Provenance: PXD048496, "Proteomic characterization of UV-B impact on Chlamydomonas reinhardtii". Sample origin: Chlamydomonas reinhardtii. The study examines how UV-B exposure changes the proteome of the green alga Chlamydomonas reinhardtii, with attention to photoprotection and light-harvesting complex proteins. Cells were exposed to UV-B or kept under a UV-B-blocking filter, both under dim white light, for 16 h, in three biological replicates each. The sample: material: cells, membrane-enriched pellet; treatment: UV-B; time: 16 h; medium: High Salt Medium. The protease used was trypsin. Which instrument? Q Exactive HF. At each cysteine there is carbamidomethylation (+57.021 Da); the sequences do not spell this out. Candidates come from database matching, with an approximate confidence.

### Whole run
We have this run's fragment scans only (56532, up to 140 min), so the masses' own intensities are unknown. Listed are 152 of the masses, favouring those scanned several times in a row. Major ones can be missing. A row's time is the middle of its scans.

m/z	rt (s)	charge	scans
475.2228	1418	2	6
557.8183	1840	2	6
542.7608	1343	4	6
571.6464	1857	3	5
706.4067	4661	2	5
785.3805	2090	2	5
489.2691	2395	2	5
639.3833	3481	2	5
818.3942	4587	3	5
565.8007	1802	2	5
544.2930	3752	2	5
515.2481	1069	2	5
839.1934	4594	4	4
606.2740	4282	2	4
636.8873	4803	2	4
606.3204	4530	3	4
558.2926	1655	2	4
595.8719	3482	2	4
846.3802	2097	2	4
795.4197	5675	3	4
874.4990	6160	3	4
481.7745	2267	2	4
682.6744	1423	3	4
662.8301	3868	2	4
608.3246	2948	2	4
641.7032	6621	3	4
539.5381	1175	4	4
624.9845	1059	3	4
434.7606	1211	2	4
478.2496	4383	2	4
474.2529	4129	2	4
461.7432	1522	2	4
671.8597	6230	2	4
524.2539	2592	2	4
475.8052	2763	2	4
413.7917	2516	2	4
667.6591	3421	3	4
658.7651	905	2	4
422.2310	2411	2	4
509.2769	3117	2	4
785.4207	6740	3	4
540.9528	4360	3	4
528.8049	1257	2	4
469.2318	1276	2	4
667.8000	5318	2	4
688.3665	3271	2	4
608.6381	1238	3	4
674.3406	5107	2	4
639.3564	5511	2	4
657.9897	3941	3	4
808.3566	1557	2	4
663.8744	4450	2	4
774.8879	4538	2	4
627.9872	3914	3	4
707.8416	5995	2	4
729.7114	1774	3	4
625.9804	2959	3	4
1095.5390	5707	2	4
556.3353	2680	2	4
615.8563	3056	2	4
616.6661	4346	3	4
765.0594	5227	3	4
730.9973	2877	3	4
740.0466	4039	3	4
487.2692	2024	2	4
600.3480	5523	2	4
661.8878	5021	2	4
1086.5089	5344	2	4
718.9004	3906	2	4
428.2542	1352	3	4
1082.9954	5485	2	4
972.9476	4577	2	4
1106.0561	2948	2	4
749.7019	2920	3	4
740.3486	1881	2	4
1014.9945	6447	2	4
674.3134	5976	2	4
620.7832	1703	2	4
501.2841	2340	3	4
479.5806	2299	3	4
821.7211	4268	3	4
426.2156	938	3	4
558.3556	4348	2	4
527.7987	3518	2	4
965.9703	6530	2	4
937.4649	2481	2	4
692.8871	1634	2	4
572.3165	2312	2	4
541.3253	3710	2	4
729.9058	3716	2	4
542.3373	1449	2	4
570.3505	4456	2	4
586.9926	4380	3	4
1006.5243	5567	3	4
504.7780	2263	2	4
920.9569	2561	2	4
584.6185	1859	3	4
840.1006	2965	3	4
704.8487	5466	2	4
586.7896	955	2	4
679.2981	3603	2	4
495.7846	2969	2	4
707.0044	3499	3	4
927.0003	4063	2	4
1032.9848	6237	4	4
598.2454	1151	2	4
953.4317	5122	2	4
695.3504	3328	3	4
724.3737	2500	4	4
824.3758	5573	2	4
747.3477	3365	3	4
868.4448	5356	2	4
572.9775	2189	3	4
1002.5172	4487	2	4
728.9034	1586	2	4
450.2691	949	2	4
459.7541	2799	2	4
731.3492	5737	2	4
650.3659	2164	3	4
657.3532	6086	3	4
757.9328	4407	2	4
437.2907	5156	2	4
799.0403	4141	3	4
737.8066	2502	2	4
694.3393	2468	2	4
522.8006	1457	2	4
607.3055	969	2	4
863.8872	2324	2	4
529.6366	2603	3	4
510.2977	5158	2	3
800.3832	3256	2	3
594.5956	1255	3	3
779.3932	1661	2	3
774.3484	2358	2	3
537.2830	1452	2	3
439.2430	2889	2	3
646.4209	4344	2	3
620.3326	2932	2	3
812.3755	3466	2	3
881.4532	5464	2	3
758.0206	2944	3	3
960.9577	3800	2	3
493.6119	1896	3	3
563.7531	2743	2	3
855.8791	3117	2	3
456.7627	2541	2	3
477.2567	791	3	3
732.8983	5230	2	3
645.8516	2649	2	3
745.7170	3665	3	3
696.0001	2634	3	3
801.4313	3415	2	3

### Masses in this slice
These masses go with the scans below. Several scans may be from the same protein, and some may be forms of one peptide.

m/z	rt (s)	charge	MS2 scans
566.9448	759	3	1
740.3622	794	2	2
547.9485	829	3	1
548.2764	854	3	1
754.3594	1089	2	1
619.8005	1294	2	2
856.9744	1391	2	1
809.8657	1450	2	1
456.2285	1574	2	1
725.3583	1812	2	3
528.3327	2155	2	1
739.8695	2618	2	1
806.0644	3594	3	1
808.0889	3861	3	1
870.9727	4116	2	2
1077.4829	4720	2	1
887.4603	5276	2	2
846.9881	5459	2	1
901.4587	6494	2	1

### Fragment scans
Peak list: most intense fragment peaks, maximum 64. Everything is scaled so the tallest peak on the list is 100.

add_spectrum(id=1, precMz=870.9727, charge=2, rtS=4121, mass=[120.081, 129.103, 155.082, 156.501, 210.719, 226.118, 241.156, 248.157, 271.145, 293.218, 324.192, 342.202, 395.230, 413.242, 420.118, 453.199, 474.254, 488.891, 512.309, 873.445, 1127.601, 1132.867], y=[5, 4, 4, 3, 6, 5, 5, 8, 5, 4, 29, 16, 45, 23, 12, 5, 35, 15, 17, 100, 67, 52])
Peak labels: 248.157 = y2+ | 474.254 = y4+ | 241.156 = b2+ | 342.202 = b3+ | 413.242 = b4+ | 512.309 = b5+ | 129.103 = y1-H2O+ | 324.192 = b3-H2O+ | 395.230 = b4-H2O+
Peptide matches:
1) [Formyl]-LVTAVGEVINKDPETK	tentative
Protein: Alpha-1,4 glucan phosphorylase (PHOA, Q2VA40), if the peptide is right

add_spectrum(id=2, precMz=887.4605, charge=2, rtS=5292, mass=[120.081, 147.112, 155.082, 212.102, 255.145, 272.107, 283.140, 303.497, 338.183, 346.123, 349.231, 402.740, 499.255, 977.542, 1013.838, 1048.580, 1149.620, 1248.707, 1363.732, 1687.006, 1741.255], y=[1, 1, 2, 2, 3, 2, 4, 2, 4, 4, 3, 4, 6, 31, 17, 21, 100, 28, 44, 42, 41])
Peak labels: 977.542 = y9+ | 1048.580 = y10+ | 1149.620 = y11+ | 1248.707 = y12+ | 1363.732 = y13+ | 155.082 = b2+ | 212.102 = b3+ | 283.140 = b4+ | 255.145 = a4+ | 120.081 = imm. F
Peptide matches:
1) GPGAGADVTAAGVFSDLLR	good
Protein: ACT domain-containing protein (CHLRE_18g749447v5, A0A2K3CNJ5)

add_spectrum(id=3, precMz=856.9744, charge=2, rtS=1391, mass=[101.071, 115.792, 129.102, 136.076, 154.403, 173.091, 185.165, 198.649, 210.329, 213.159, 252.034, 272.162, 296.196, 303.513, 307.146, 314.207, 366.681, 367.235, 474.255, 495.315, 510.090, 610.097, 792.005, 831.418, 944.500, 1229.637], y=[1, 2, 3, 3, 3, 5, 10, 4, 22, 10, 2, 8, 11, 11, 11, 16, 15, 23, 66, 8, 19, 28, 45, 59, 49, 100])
Peak labels: 474.255 = y4+ | 831.418 = y7+ | 944.500 = y8+ | 1229.637 = y11+ | 213.159 = b2+ | 314.207 = b3+ | 129.102 = y1-H2O+ | 296.196 = b3-H2O+ | 367.235 = b4-H2O+ | 185.165 = a2+ | 173.091 = TA internal | 272.162 = VTA internal
Peptide matches:
1) LVTAVGEVINKDPETK	good
Protein: Alpha-1,4 glucan phosphorylase (PHOA, Q2VA40)

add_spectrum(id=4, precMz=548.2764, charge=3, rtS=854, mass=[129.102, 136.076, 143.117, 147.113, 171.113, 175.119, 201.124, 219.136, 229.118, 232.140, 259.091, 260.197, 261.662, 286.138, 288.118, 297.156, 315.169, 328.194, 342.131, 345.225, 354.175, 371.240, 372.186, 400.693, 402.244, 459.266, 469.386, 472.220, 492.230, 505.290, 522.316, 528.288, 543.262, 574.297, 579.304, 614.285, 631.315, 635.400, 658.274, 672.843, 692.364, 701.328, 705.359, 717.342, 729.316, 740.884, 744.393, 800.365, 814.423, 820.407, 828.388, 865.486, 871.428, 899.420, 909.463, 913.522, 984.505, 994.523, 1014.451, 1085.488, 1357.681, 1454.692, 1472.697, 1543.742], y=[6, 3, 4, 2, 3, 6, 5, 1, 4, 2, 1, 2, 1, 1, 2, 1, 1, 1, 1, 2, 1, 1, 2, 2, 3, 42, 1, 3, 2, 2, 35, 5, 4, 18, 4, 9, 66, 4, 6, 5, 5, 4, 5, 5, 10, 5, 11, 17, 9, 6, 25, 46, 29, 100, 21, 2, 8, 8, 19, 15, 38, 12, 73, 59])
Peak labels: 175.119 = y1+ | 232.140 = y2+ | 345.225 = y3+ | 402.244 = y4+ | 459.266 = y5+ | 574.297 = y6+ | 631.315 = y7+ | 744.393 = y8+ | 579.304 = y12++ | 1357.681 = y14+ | 1472.697 = y15+ | 1543.742 = y16+ | 171.113 = b2+ | 286.138 = b3+ | 828.388 = b8+ | 899.420 = b9+ | 328.194 = y3-NH3+ | 614.285 = y7-NH3+ | 1454.692 = y15-H2O+ | 143.117 = a2+ | 871.428 = a9+
Peptide matches:
1) VADAERDAALGN[Deamidated]GGLGR	firm
Protein: Alpha-1,4 glucan phosphorylase (PHOA, Q2VA40)

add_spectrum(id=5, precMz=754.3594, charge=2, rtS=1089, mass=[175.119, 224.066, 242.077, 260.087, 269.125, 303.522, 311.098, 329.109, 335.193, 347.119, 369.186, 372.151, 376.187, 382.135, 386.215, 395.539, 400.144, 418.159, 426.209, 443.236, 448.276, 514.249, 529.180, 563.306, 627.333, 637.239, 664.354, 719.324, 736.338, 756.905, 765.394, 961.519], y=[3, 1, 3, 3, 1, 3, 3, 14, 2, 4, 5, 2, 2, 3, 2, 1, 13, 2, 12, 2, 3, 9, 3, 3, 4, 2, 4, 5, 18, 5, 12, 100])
Peak labels: 335.193 = y3+ | 448.276 = y4+ | 563.306 = y5+ | 664.354 = y6+ | 765.394 = y7+ | 961.519 = y9+ | 260.087 = b3+ | 347.119 = b4+ | 418.159 = b5+ | 242.077 = b3-H2O+ | 329.109 = b4-H2O+ | 400.144 = b5-H2O+ | 514.249 = PVTTD internal | 627.333 = PVTTDI internal
Peptide matches:
1) [Formyl]-SSGSAEPVTTDITSK	good
Protein: Alpha-1,4 glucan phosphorylase (PHOA, Q2VA40)

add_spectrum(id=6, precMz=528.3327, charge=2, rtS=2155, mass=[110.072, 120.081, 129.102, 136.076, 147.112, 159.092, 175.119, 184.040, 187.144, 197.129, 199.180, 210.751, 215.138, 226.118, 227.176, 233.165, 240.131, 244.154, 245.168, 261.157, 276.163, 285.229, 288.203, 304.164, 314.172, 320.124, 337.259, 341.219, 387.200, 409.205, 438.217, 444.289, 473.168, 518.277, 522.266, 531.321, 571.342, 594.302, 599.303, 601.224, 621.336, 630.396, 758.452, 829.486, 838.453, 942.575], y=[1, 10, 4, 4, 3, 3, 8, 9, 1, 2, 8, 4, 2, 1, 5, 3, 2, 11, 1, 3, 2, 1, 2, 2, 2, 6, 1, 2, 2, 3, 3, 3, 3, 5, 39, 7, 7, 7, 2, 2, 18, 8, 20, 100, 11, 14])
Peak labels: 175.119 = y1+ | 288.203 = y2+ | 444.289 = y4+ | 531.321 = y5+ | 630.396 = y6+ | 758.452 = y8+ | 829.486 = y9+ | 942.575 = y10+ | 227.176 = b2+ | 199.180 = a2+
Peptide matches:
1) ILAGAVSGVLR	firm
Protein: Protein kinase domain-containing protein (CHLRE_10g455000v5, A0A2K3DBF5)

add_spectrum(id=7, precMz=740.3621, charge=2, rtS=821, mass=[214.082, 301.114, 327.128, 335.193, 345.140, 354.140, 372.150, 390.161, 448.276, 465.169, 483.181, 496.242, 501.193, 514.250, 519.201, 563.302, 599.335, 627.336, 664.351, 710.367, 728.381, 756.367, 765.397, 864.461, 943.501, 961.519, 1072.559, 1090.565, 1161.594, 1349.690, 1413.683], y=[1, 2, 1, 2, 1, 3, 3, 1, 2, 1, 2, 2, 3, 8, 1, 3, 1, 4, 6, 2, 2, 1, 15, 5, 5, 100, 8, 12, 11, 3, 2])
Compared with scan 5, the neutral mass is about 27.99 Da lighter. Recurring here: scan 5's y3+, y4+, y5+, y6+, y7+ and y9+. Shifted by that mass: scan 5's b5+ to 390.161.
Peak labels: 335.193 = y3+ | 448.276 = y4+ | 563.302 = y5+ | 664.351 = y6+ | 765.397 = y7+ | 864.461 = y8+ | 961.519 = y9+ | 1090.565 = y10+ | 1161.594 = y11+ | 390.161 = b5+ | 519.201 = b6+ | 943.501 = y9-H2O+ | 1072.559 = y10-H2O+ | 214.082 = b3-H2O+ | 301.114 = b4-H2O+ | 372.150 = b5-H2O+ | 501.193 = b6-H2O+ | 345.140 = GSAE internal | 514.250 = PVTTD internal | 627.336 = PVTTDI internal
Peptide matches:
1) SSGSAEPVTTDITSK	firm
Protein: Alpha-1,4 glucan phosphorylase (PHOA, Q2VA40)

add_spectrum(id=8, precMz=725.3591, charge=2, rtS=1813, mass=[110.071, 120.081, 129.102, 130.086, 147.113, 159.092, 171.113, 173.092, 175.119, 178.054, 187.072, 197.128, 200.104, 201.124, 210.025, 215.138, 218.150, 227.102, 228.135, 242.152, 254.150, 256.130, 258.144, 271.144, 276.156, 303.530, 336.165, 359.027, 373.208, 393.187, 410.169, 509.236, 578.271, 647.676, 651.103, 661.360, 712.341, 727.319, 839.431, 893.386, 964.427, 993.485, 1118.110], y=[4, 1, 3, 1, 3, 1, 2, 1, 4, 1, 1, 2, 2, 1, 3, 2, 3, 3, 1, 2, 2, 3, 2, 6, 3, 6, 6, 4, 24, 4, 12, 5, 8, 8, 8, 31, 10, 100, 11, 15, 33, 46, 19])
Peak labels: 147.113 = y1+ | 276.156 = y2+ | 373.208 = y3+ | 336.165 = b3+ | 393.187 = b4+ | 578.271 = b6+ | 893.386 = b8+ | 964.427 = b9+ | 129.102 = y1-H2O+ | 130.086 = y1-NH3+ | 258.144 = y2-H2O+ | 171.113 = a2+ | 110.071 = imm. H | 159.092 = imm. W
Peptide matches:
1) [Formyl]-AVHGANWEALPEK	fair
Protein: Alpha-1,4 glucan phosphorylase (PHOA, Q2VA40), if the peptide is right

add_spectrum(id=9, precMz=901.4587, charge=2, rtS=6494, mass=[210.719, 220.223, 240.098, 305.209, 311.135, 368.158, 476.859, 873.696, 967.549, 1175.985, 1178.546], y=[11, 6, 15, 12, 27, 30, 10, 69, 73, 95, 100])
Peak labels: 240.098 = b3+ | 311.135 = b4+ | 368.158 = b5+
Peptide matches:
1) [Formyl]-GPGAGADVTAAGVFSDLLR	tentative
Protein: ACT domain-containing protein (CHLRE_18g749447v5, A0A2K3CNJ5), if the peptide is right

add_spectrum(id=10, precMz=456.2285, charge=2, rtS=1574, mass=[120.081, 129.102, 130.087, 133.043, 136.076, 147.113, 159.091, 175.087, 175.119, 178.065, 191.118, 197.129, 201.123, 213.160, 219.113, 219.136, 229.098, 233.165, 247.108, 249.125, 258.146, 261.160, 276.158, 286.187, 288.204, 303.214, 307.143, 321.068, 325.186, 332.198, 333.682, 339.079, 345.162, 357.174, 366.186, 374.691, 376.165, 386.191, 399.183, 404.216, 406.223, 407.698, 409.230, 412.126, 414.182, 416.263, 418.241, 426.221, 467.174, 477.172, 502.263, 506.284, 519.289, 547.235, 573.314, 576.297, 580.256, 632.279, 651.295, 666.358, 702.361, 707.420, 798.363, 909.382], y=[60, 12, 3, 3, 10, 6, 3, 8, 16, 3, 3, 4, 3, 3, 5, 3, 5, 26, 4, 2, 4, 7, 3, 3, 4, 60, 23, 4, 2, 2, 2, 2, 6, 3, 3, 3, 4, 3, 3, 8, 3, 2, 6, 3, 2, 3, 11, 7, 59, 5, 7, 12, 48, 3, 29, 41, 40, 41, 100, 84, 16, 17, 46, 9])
Peak labels: 147.113 = y1+ | 307.143 = y2+ | 467.174 = y3+ | 580.256 = y4+ | 651.295 = y5+ | 798.363 = y6+ | 261.160 = b2+ | 332.198 = b3+ | 129.102 = y1-H2O+ | 130.087 = y1-NH3+ | 233.165 = a2+ | 191.118 = FA-CO internal | 219.113 = FA internal | 321.068 = CC internal | 345.162 = ALC internal | 120.081 = imm. F | 133.043 = imm. C(cam)
Peptide matches:
1) LFALCCK	firm
Protein: ACT domain-containing protein (CHLRE_18g749447v5, A0A2K3CNJ5)

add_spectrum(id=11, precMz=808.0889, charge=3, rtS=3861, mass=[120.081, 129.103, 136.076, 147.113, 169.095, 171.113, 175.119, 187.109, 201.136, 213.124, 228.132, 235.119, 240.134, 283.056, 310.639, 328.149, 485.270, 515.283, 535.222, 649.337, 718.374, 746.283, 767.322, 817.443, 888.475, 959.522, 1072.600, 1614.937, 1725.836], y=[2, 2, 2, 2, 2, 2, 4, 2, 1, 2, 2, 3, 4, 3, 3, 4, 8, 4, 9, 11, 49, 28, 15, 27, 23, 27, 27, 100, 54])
Peak labels: 175.119 = y1+ | 718.374 = y7+ | 817.443 = y8+ | 888.475 = y9+ | 959.522 = y10+ | 1072.600 = y11+ | 1725.836 = y16+ | 187.109 = b2+ | 485.270 = b5+ | 169.095 = b2-H2O+ | 240.134 = b3-H2O+ | 171.113 = AV internal | 235.119 = PH internal
Peptide matches:
1) VSAVQVIPHCCVLAAVGQGMVAR	good
Protein: ACT domain-containing protein (CHLRE_18g749447v5, A0A2K3CNJ5)

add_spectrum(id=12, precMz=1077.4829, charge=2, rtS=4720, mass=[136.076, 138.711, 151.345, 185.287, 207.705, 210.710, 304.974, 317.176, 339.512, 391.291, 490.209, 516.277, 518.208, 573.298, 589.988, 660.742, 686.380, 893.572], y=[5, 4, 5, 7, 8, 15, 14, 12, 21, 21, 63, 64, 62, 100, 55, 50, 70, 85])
Peak labels: 516.277 = y5+ | 573.298 = y6+ | 686.380 = y7+ | 518.208 = b4+ | 490.209 = a4+ | 136.076 = imm. Y
Peptide matches:
1) [Gln->pyro-Glu]-QGYWQFNM[Oxidation]EGLDLGPGSQK	tentative
Protein: Uncharacterized protein (CHLRE_04g226850v5, A0A2K3DUQ0), if the peptide is right

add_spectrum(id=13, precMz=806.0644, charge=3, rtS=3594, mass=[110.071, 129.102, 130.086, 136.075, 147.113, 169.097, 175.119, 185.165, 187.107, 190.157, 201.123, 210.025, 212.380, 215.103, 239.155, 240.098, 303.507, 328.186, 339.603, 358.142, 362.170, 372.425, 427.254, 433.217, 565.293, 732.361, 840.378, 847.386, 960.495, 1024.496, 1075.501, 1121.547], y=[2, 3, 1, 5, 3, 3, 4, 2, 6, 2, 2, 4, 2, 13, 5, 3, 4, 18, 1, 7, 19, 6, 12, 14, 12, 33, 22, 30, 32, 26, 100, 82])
Peak labels: 175.119 = y1+ | 433.217 = y4+ | 732.361 = y7+ | 847.386 = y8+ | 1075.501 = y10+ | 215.103 = b2+ | 328.186 = b3+ | 427.254 = b4+ | 187.107 = a2+ | 201.123 = VT internal
Peptide matches:
1) DVLVVTPTSDGASVDLDEAVSNGR	good
Protein: ACT domain-containing protein (CHLRE_18g749447v5, A0A2K3CNJ5)

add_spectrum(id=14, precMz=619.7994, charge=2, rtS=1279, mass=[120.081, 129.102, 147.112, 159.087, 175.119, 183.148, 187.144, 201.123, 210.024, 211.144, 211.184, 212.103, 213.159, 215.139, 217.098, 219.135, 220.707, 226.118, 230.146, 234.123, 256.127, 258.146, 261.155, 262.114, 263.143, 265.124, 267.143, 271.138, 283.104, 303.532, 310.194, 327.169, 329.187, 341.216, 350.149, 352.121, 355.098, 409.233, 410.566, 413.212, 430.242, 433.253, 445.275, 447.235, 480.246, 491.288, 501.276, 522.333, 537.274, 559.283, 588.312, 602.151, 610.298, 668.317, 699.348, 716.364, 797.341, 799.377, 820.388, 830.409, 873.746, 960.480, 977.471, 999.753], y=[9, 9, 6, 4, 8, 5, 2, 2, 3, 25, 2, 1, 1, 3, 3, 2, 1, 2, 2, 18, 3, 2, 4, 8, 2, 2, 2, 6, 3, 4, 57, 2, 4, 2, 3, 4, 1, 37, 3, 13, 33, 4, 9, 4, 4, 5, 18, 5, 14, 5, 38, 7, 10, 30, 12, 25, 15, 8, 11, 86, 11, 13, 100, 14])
Peak labels: 175.119 = y1+ | 430.242 = y4+ | 501.276 = y5+ | 588.312 = y6+ | 716.364 = y7+ | 830.409 = y8+ | 977.471 = y9+ | 262.114 = b2+ | 413.212 = y4-NH3+ | 699.348 = y7-NH3+ | 480.246 = y9-H2O++ | 234.123 = a2+ | 226.118 = APG internal | 256.127 = SAP internal | 120.081 = imm. F
Peptide matches:
1) NFFNQSAPGTR	firm
Protein: ACT domain-containing protein (CHLRE_18g749447v5, A0A2K3CNJ5)

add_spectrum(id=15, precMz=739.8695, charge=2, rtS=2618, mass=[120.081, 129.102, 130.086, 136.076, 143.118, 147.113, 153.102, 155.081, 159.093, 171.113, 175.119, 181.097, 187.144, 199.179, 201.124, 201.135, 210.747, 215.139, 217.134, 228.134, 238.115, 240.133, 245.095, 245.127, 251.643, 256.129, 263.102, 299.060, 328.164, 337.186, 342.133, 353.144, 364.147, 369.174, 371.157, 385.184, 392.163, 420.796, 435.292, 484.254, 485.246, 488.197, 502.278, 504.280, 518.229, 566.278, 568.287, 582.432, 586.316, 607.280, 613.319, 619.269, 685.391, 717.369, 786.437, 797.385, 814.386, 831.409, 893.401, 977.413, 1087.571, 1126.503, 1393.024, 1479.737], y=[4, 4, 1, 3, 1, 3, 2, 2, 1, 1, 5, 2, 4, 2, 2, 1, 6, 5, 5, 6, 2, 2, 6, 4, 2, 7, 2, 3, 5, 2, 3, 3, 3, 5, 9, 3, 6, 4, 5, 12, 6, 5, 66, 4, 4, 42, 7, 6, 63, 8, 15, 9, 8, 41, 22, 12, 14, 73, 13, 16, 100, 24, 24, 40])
Peak labels: 147.113 = y1+ | 586.316 = y6+ | 685.391 = y7+ | 786.437 = y8+ | 1087.571 = y11+ | 245.127 = b2+ | 392.163 = b3+ | 129.102 = y1-H2O+ | 130.086 = y1-NH3+ | 201.124 = y2-NH3+ | 328.164 = b3-CH4SO+ | 217.134 = a2+ | 240.133 = PAA internal | 369.174 = PAAE internal | 120.081 = imm. F
Peptide matches:
1) FPM[Oxidation]PGFTVPAAEAK	good
Protein: Serine hydroxymethyltransferase (CHLRE_06g293950v5, A0A2K3DQH9)

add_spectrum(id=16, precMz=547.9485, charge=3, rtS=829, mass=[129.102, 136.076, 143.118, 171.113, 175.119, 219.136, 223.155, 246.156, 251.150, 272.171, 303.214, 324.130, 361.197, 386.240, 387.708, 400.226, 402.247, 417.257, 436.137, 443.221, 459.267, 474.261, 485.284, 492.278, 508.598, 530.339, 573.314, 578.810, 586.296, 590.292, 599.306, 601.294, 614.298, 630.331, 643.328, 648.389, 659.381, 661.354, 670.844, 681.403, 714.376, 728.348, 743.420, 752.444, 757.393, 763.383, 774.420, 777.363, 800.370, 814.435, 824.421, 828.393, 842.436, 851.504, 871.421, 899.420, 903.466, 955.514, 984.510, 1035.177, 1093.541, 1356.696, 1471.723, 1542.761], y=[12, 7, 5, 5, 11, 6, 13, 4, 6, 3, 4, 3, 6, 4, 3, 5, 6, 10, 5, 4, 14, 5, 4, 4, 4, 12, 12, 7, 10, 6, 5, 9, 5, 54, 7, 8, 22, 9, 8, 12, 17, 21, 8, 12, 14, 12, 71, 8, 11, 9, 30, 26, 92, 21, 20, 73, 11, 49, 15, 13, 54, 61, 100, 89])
Against scan 4, this peptide measures about 0.98 Da lighter. The peaks in common include that scan's b2+, b8+, b9+, y1+, y4+ and y5+. Shifted by that mass, divided by the ion's charge: scan 4's y6+ to 573.314, y7+ to 630.331, y8+ to 743.420, y12++ to 578.810, y14+ to 1356.696.
Peak labels: 175.119 = y1+ | 402.247 = y4+ | 459.267 = y5+ | 573.314 = y6+ | 630.331 = y7+ | 743.420 = y8+ | 578.810 = y12++ | 643.328 = y13++ | 1356.696 = y14+ | 1471.723 = y15+ | 1542.761 = y16+ | 171.113 = b2+ | 828.393 = b8+ | 899.420 = b9+ | 143.118 = a2+ | 871.421 = a9+
Peptide matches:
1) VADAERDAALGNGGLGR	firm
Protein: Alpha-1,4 glucan phosphorylase (PHOA, Q2VA40)

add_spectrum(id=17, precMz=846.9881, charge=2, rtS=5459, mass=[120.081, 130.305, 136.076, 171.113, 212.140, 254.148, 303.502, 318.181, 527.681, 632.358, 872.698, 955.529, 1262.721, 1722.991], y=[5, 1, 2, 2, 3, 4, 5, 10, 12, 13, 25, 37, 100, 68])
Peak labels: 955.529 = y9+ | 1262.721 = y12+ | 171.113 = b2+ | 318.181 = b3+ | 120.081 = imm. F
Peptide matches:
1) VAFLPPLPLVTPSGER	good
Protein: Antiviral helicase (CHLRE_11g482483v5, A0A2K3D8T8)

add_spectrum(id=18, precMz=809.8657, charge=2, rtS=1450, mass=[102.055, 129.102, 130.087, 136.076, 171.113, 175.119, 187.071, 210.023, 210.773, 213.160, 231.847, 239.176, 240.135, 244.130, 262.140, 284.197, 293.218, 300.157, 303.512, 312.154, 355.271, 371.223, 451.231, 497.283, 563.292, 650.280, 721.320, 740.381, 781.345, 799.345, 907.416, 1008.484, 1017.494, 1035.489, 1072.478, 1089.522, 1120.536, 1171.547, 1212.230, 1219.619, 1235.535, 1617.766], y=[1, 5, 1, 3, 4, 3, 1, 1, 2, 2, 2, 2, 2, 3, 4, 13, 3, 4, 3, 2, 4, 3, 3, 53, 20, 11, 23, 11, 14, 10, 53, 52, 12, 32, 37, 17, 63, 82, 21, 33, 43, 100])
Peak labels: 262.140 = y2+ | 650.280 = y5+ | 721.320 = y6+ | 907.416 = y8+ | 799.345 = b7+ | 129.102 = y1-H2O+ | 130.087 = y1-NH3+ | 244.130 = y2-H2O+ | 1017.494 = y9-H2O+ | 312.154 = a3+ | 102.055 = imm. E
Peptide matches:
1) [Gln->pyro-Glu]-QDLEDKSVACDLDK	good
Protein: ACT domain-containing protein (CHLRE_18g749447v5, A0A2K3CNJ5)

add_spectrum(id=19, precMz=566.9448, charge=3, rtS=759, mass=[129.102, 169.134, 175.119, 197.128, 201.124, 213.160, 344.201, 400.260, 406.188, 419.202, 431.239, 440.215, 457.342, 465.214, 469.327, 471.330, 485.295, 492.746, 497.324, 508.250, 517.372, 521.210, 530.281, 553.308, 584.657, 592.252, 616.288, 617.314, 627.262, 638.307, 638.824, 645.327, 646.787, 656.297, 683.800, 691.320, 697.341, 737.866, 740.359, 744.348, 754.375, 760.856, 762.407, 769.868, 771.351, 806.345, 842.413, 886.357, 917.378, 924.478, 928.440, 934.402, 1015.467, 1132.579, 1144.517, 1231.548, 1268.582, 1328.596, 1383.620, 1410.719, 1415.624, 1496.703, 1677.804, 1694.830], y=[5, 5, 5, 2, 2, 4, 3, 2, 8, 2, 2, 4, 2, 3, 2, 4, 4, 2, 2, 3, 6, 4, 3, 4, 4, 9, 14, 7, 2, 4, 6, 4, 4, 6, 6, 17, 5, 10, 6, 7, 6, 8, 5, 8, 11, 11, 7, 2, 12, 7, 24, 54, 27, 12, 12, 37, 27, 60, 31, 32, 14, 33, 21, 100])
Peak labels: 175.119 = y1+ | 431.239 = y3+ | 617.314 = y4+ | 754.375 = y5+ | 928.440 = y7+ | 1015.467 = y8+ | 1144.517 = y9+ | 1231.548 = y10+ | 1328.596 = y11+ | 1415.624 = y12+ | 213.160 = b2+ | 1268.582 = b12+ | 656.297 = y11-NH3++
Peptide matches:
1) IVASPSESSSHWQQR	firm
Protein: Sulfite oxidase (CHLRE_04g217929v5, A8JEP4)

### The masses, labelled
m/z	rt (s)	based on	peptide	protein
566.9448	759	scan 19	IVASPSESSSHWQQR	Sulfite oxidase (A8JEP4)
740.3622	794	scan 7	SSGSAEPVTTDITSK	PHOA
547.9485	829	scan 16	VADAERDAALGNGGLGR	PHOA
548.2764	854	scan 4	VADAERDAALGN[Deamidated]GGLGR	PHOA
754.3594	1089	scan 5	[Formyl]-SSGSAEPVTTDITSK	PHOA
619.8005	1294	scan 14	NFFNQSAPGTR	ACT domain-containing protein (A0A2K3CNJ5)
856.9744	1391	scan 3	LVTAVGEVINKDPETK	PHOA
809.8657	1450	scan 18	[Gln->pyro-Glu]-QDLEDKSVACDLDK	ACT domain-containing protein (A0A2K3CNJ5)
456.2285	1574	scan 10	LFALCCK	ACT domain-containing protein (A0A2K3CNJ5)
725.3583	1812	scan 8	[Formyl]-AVHGANWEALPEK (uncertain)	PHOA, if the peptide is right
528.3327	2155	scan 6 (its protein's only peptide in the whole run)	ILAGAVSGVLR	Protein kinase domain-containing protein (A0A2K3DBF5) (rests on one peptide)
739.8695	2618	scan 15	FPM[Oxidation]PGFTVPAAEAK	Serine hydroxymethyltransferase (A0A2K3DQH9)
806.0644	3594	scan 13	DVLVVTPTSDGASVDLDEAVSNGR	ACT domain-containing protein (A0A2K3CNJ5)
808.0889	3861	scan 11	VSAVQVIPHCCVLAAVGQGMVAR	ACT domain-containing protein (A0A2K3CNJ5)
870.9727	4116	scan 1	[Formyl]-LVTAVGEVINKDPETK (only a guess)	PHOA, if the peptide is right
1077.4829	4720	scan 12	[Gln->pyro-Glu]-QGYWQFNM[Oxidation]EGLDLGPGSQK (uncertain)	Uncharacterized protein (A0A2K3DUQ0), if the peptide is right
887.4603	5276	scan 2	GPGAGADVTAAGVFSDLLR	ACT domain-containing protein (A0A2K3CNJ5)
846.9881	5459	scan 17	VAFLPPLPLVTPSGER	Antiviral helicase (A0A2K3D8T8)
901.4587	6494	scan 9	[Formyl]-GPGAGADVTAAGVFSDLLR (only a guess)	ACT domain-containing protein (A0A2K3CNJ5), if the peptide is right

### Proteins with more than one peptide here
- Scans 2, 10, 11, 13, 14 and 18: 6 peptides of ACT domain-containing protein (CHLRE_18g749447v5, A0A2K3CNJ5). These scans cover residues 224-230, 243-266, 379-389, 487-509, 624-637 and 896-914 of its 923 residues. Scan 9 may belong here too.
- Scans 3, 4, 5, 7 and 16: 3 peptides of Alpha-1,4 glucan phosphorylase (PHOA, Q2VA40). These scans cover residues 50-64, 151-167 and 662-677 of its 872 residues. Scans 1 and 8 may belong here too.